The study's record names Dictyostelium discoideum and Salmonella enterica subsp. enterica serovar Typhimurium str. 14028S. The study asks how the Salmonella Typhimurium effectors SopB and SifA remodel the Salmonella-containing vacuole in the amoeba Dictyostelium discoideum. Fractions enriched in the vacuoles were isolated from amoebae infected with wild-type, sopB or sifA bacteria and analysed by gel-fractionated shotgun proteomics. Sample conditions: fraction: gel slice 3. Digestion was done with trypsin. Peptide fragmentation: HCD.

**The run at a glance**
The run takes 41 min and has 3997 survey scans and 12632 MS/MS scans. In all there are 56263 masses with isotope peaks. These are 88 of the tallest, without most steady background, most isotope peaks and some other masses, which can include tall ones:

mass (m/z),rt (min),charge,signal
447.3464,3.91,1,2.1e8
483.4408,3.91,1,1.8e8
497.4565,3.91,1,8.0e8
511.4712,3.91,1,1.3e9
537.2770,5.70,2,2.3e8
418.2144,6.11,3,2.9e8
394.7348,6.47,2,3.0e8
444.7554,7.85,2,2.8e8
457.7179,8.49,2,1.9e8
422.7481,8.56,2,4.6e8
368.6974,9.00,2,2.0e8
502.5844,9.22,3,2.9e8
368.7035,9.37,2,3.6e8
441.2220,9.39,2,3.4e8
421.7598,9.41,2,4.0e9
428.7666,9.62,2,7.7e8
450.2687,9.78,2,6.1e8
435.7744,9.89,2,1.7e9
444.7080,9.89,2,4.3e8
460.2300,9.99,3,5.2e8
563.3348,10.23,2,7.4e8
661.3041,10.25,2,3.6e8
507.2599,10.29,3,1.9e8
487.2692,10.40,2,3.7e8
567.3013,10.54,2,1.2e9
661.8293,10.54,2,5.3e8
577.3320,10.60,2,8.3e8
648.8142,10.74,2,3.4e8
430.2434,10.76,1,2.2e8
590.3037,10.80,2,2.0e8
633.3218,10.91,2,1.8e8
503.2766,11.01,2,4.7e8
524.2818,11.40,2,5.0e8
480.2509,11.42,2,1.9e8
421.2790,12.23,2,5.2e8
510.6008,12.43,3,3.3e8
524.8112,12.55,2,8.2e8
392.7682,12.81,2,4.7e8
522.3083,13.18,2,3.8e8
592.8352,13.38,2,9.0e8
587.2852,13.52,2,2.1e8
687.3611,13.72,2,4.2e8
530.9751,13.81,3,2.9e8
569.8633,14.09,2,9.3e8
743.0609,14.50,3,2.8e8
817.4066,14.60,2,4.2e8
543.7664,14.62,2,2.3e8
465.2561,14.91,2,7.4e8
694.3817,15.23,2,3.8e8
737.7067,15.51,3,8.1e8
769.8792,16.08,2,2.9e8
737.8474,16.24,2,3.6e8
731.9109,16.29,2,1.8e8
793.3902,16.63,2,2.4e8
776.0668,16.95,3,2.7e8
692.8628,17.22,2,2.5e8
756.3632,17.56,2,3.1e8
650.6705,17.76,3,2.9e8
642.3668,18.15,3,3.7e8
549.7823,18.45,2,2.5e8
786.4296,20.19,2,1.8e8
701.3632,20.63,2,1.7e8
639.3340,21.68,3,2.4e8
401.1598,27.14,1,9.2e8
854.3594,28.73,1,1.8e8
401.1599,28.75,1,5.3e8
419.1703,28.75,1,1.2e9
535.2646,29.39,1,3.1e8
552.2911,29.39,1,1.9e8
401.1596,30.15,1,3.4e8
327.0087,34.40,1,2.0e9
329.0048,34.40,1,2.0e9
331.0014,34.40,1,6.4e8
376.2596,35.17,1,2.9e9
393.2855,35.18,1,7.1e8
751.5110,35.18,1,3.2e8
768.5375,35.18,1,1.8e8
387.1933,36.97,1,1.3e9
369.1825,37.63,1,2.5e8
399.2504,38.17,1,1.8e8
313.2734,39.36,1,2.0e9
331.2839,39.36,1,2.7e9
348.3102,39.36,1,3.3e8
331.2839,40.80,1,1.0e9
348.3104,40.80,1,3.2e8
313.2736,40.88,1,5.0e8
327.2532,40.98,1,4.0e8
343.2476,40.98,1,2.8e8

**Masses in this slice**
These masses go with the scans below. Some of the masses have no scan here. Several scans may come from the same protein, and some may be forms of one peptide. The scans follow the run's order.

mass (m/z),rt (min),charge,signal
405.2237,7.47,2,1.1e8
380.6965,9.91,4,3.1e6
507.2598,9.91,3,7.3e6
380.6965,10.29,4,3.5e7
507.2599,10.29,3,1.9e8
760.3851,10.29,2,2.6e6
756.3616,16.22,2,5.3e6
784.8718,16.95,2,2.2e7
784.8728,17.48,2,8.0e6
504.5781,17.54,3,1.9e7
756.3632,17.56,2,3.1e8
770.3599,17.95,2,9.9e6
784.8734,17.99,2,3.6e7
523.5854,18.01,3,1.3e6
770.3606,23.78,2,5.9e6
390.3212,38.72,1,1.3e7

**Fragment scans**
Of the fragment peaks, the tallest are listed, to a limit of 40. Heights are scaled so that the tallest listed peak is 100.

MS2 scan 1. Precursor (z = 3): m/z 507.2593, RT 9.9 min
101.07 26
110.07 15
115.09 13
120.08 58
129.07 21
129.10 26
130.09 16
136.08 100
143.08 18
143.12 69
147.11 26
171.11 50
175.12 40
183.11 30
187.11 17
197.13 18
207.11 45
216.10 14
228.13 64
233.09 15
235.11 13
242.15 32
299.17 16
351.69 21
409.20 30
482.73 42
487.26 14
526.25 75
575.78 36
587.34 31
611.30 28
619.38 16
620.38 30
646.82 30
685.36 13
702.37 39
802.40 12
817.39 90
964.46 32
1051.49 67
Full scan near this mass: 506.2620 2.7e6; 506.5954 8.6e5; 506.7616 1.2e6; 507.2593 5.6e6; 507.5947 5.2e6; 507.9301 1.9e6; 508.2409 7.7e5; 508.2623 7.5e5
Best match: GAVAAVSFDDFHKR 99%
Peak identities:
mz,ion
101.07,a2
110.07,H immonium
115.09,AA-CO internal
120.08,F immonium
129.07,b2
143.08,AA internal
143.12,AV-CO internal
171.11,AV internal
175.12,y1
187.11,VS internal
207.11,SF-CO internal
228.13,b3
235.11,SF internal
242.15,AVA internal
299.17,b4
351.69,y5²⁺
409.20,y6²⁺
482.73,y7²⁺
526.25,y8²⁺
575.78,y9²⁺
587.34,y4
611.30,y10²⁺
646.82,y11²⁺
702.37,y5
817.39,y6
964.46,y7
1051.49,y8

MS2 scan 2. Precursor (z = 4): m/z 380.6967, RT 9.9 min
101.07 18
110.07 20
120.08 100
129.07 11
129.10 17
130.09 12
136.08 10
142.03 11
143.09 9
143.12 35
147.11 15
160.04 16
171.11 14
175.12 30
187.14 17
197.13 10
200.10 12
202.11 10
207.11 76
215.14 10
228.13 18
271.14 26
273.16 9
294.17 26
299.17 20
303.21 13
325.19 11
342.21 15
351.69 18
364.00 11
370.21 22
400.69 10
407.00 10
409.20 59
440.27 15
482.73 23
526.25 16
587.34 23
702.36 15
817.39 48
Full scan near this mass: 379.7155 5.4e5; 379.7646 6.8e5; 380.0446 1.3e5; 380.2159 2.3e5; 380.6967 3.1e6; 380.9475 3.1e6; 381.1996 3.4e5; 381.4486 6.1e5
Same neutral mass as scan 1, at another charge and at about the same time. The peaks in common include scan 1's y1, y4, y5, y5²⁺, y6, y6²⁺, y7²⁺ and y8²⁺.
Best match: GAVAAVSFDDFHKR 99%
Peak identities:
mz,ion
101.07,a2
110.07,H immonium
120.08,F immonium
129.07,b2
143.12,AV-CO internal
171.11,AV internal
175.12,y1
228.13,b3
294.17,y4²⁺
299.17,b4
303.21,y2
342.21,a5
351.69,y5²⁺
370.21,b5
400.69,y6-NH3²⁺
409.20,y6²⁺
440.27,y3
482.73,y7²⁺
526.25,y8²⁺
587.34,y4
702.36,y5
817.39,y6

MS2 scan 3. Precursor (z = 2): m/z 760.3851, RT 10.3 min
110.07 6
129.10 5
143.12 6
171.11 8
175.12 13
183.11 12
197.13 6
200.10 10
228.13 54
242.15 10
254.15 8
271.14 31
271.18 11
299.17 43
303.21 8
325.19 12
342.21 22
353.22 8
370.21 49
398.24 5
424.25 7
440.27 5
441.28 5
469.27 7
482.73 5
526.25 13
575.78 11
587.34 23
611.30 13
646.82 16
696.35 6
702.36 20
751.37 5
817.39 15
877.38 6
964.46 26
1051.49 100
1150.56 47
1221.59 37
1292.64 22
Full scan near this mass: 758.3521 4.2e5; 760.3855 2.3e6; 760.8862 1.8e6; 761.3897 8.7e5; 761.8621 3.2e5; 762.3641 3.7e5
Same neutral mass as scan 1, in a different charge state and at about the same time. The peaks in common include scan 1's y6, y7, y7²⁺, y8, y8²⁺, y9²⁺, y10²⁺ and y11²⁺.
Best match: GAVAAVSFDDFHKR 99%
Peak identities:
mz,ion
110.07,H immonium
143.12,AV-CO internal
171.11,AV internal
175.12,y1
228.13,b3
242.15,AVA internal
271.18,a4
299.17,b4
303.21,y2
342.21,a5
370.21,b5
440.27,y3
441.28,a6
469.27,b6
482.73,y7²⁺
526.25,y8²⁺
575.78,y9²⁺
587.34,y4
611.30,y10²⁺
646.82,y11²⁺
696.35,y12²⁺
702.36,y5
751.37,p-H2O²⁺
817.39,y6
964.46,y7
1051.49,y8
1150.56,y9
1221.59,y10
1292.64,y11

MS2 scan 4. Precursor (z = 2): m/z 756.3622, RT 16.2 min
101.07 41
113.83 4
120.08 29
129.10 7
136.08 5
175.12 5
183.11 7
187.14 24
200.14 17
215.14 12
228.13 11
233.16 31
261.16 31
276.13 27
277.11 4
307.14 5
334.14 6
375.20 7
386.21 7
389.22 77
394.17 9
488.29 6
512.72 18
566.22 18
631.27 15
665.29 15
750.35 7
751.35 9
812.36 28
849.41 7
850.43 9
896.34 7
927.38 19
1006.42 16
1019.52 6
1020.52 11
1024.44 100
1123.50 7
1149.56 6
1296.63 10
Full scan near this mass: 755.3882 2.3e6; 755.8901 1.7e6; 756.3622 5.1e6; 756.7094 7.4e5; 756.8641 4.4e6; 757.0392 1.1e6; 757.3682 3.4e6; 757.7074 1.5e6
Best match: IFQVPDFVGDSC(+57.02)K 99%
Peak identities:
mz,ion
101.07,Q immonium
120.08,F immonium
129.10,y1-H2O
200.14,QV-CO internal
228.13,QV internal
233.16,a2
261.16,b2
276.13,FQ internal
307.14,y2
375.20,FQV internal
389.22,b3
394.17,y3
488.29,b4
512.72,y9²⁺
566.22,y5
631.27,PDFVGD internal
665.29,y6
812.36,y7
927.38,y8
1006.42,y9-H2O
1024.44,y9
1123.50,y10

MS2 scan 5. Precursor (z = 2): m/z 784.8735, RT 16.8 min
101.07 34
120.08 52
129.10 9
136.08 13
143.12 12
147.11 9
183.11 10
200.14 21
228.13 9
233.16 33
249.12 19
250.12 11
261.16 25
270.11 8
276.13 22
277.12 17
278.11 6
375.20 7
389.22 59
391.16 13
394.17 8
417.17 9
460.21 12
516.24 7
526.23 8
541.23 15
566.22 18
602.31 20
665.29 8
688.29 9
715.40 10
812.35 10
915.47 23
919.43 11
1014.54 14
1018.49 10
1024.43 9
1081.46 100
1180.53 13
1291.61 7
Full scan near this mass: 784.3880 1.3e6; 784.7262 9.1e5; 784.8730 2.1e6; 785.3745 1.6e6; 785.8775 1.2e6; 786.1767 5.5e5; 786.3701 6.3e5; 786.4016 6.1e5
Against scan 4, this peptide measures about 57.02 Da heavier. Recurring here: scan 4's b2, b3, y3, y5, y6 and y7. Shifted by that mass, divided by the ion's charge: that scan's y9 to 1081.46, y9²⁺ to 541.23, y10 to 1180.53.
Best match: IFQVPD(+57.02)FVGDSC(+57.02)K 75% or another sequence or form 25%
Peak identities:
mz,ion
101.07,Q immonium
120.08,F immonium
129.10,y1-H2O
147.11,y1
200.14,QV-CO internal
228.13,QV internal
233.16,a2
261.16,b2
270.11,PD(+57.02) internal
276.13,FQ internal
375.20,FQV internal
389.22,b3
394.17,y3
417.17,PD(+57.02)F internal
516.24,VPD(+57.02)F internal
541.23,y9²⁺
566.22,y5
665.29,y6
688.29,PD(+57.02)FVGD internal
812.35,y7
1081.46,y9
1180.53,y10

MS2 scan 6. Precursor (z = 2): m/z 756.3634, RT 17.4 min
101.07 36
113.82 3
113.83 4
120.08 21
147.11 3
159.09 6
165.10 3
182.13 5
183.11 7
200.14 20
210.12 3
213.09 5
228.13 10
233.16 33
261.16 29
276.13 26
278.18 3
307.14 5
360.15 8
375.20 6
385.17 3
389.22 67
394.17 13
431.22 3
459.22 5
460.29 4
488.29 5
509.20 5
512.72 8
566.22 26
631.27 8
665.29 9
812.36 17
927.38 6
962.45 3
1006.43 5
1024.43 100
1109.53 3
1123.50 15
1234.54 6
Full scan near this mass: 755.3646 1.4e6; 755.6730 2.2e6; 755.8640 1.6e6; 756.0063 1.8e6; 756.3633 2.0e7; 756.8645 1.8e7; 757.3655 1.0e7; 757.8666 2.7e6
The same precursor as scan 4. Shared peaks include that scan's y3, y5, y6, y7, y8, y9, y9²⁺ and y10.
Best match: IFQVPDFVGDSC(+57.02)K 99%
Peak identities:
mz,ion
101.07,Q immonium
120.08,F immonium
147.11,y1
200.14,QV-CO internal
213.09,PD internal
228.13,QV internal
233.16,a2
261.16,b2
276.13,FQ internal
307.14,y2
360.15,PDF internal
375.20,FQV internal
389.22,b3
394.17,y3
459.22,VPDF internal
460.29,a4
488.29,b4
509.20,y4
512.72,y9²⁺
566.22,y5
631.27,PDFVGD internal
665.29,y6
812.36,y7
927.38,y8
1006.43,y9-H2O
1024.43,y9
1123.50,y10
1234.54,y11-NH3

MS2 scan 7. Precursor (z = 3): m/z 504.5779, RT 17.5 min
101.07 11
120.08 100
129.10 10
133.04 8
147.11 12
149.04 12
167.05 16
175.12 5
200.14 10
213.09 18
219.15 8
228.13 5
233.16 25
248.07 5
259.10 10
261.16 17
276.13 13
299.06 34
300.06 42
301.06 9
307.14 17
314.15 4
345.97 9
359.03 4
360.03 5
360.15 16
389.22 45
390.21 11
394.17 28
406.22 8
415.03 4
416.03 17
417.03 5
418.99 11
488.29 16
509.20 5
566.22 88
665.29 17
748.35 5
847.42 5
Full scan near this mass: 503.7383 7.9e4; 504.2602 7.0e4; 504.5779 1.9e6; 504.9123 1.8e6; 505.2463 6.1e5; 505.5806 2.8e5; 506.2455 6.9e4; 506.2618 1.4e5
The same neutral mass as scan 6, in a different charge state and at about the same time. The peaks in common include scan 6's b3, b4, y1, y2, y3, y4, y5 and y6.
Best match: IFQVPDFVGDSC(+57.02)K 99%
Peak identities:
mz,ion
101.07,Q immonium
120.08,F immonium
129.10,y1-H2O
133.04,C(cam) immonium
147.11,y1
200.14,QV-CO internal
213.09,PD internal
228.13,QV internal
233.16,a2
248.07,SC(+57.02) internal
261.16,b2
276.13,FQ internal
307.14,y2
360.15,PDF internal
389.22,b3
394.17,y3
488.29,b4
509.20,y4
566.22,y5
665.29,y6
847.42,b7

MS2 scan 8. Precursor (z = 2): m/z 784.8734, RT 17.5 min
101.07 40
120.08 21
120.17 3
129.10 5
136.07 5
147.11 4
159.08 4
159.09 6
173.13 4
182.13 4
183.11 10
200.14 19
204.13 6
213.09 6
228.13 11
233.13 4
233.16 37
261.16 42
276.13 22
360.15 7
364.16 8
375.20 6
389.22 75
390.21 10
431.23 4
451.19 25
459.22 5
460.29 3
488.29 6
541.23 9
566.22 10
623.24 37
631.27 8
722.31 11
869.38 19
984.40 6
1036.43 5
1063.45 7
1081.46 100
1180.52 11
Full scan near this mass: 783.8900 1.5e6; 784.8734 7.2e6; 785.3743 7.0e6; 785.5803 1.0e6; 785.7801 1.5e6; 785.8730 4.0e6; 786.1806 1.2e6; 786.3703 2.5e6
Best match: no peptide assigned

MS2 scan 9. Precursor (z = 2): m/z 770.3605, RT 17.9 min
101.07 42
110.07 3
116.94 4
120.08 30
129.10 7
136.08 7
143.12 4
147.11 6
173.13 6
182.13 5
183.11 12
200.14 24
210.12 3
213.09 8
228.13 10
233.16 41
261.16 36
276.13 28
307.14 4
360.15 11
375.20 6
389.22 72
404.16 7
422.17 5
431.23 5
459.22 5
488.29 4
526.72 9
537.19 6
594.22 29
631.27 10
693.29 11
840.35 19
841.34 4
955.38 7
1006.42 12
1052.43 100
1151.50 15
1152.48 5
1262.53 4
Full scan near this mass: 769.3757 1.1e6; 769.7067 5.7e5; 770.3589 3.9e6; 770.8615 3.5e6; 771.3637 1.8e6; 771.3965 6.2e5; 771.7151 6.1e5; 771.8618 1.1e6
Against scan 6, the neutral mass is about 27.99 Da heavier. The peaks in common include scan 6's b2, b3, b4, y1 and y2. Shifted by that mass: that scan's y3 to 422.17, y4 to 537.19, y5 to 594.22, y6 to 693.29, y7 to 840.35.
Best match: IFQVPDFVGDS(+27.99)C(+57.02)K 90%
Peak identities:
mz,ion
101.07,Q immonium
120.08,F immonium
129.10,y1-H2O
147.11,y1
200.14,QV-CO internal
213.09,PD internal
228.13,QV internal
233.16,a2
261.16,b2
276.13,FQ internal
307.14,y2
360.15,PDF internal
375.20,FQV internal
389.22,b3
404.16,y3-H2O
422.17,y3
459.22,VPDF internal
488.29,b4
526.72,y9²⁺
537.19,y4
594.22,y5
631.27,PDFVGD internal
693.29,y6
840.35,y7
955.38,y8
1052.43,y9
1151.50,y10
1262.53,y11-NH3

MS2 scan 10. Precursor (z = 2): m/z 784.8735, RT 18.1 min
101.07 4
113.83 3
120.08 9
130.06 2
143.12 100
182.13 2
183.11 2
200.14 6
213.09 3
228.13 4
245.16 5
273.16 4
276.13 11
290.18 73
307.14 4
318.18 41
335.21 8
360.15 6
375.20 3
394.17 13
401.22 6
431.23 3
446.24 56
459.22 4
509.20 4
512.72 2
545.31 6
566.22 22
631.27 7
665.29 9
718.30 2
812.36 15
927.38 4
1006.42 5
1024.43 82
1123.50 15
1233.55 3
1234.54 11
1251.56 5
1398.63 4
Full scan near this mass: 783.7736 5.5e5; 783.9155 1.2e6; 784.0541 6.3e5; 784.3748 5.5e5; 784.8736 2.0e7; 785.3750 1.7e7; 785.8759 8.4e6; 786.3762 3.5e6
Against scan 6, the neutral mass is about 57.02 Da heavier. Shared peaks include that scan's y4, y5, y6, y7, y8, y9, y9²⁺ and y10. Shifted by that mass: that scan's b2 to 318.18, b3 to 446.24, b4 to 545.31.
Best match: (+57.02)-IFQVPDFVGDSC(+57.02)K 85% or another sequence or form 15%
Peak identities:
mz,ion
101.07,Q immonium
120.08,F immonium
143.12,a1
200.14,QV-CO internal
213.09,PD internal
228.13,QV internal
276.13,FQ internal
290.18,a2
307.14,y2
318.18,b2
360.15,PDF internal
375.20,FQV internal
394.17,y3
446.24,b3
459.22,VPDF internal
509.20,y4
512.72,y9²⁺
545.31,b4
566.22,y5
631.27,PDFVGD internal
665.29,y6
812.36,y7
927.38,y8
1006.42,y9-H2O
1024.43,y9
1123.50,y10
1233.55,y11-H2O
1234.54,y11-NH3
1251.56,y11
1398.63,y12

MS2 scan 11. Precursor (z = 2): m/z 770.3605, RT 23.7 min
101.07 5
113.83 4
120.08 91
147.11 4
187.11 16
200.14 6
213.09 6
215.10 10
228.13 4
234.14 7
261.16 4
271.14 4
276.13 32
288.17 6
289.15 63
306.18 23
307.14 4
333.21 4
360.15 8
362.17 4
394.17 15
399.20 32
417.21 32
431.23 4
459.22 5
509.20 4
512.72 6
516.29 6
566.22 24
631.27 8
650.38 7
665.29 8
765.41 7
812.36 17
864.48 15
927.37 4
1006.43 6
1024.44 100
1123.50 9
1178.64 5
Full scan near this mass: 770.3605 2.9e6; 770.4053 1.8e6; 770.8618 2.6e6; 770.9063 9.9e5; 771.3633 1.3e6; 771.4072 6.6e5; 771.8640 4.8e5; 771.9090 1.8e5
Against scan 6, the neutral mass is about 27.99 Da heavier. The peaks in common include that scan's y3, y4, y5, y6, y7, y9, y9²⁺ and y10. Shifted by that mass: that scan's b2 to 289.15, b3 to 417.21, b4 to 516.29.
Best match: (+27.99)-IFQVPDFVGDSC(+57.02)K 80% or another sequence or form 20%
Peak identities:
mz,ion
101.07,Q immonium
120.08,F immonium
147.11,y1
200.14,QV-CO internal
213.09,PD internal
228.13,QV internal
261.16,a2
271.14,b2-H2O
276.13,FQ internal
289.15,b2
307.14,y2
360.15,PDF internal
362.17,DFV internal
394.17,y3
399.20,b3-H2O
417.21,b3
459.22,VPDF internal
509.20,y4
512.72,y9²⁺
516.29,b4
566.22,y5
631.27,PDFVGD internal
665.29,y6
812.36,y7
1006.43,y9-H2O
1024.44,y9
1123.50,y10

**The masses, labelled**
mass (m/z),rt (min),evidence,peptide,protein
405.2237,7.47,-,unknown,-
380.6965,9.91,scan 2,GAVAAVSFDDFHKR,mvpA
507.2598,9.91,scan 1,GAVAAVSFDDFHKR,mvpA
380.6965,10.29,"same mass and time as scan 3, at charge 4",GAVAAVSFDDFHKR,mvpA
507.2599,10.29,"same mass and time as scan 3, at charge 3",GAVAAVSFDDFHKR,mvpA
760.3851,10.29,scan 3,GAVAAVSFDDFHKR,mvpA
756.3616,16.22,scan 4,IFQVPDFVGDSC(+57.02)K,mvpA
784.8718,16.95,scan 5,IFQVPD(+57.02)FVGDSC(+57.02)K (uncertain),"mvpA, if the peptide is right"
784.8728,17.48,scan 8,unknown,-
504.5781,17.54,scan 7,IFQVPDFVGDSC(+57.02)K,mvpA
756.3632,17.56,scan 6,IFQVPDFVGDSC(+57.02)K,mvpA
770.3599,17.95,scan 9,IFQVPDFVGDS(+27.99)C(+57.02)K,mvpA
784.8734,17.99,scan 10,(+57.02)-IFQVPDFVGDSC(+57.02)K,mvpA
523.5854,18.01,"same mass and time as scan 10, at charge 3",(+57.02)-IFQVPDFVGDSC(+57.02)K,mvpA
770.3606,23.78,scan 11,(+27.99)-IFQVPDFVGDSC(+57.02)K (uncertain),"mvpA, if the peptide is right"
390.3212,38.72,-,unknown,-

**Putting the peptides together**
- Scans 1, 2, 3, 4, 6, 7, 9 and 10: 2 peptides of Major vault protein alpha (mvpA, P34118). These scans cover residues 545-557 and 565-578 of its 843 residues. Scans 5 and 11 may belong here too.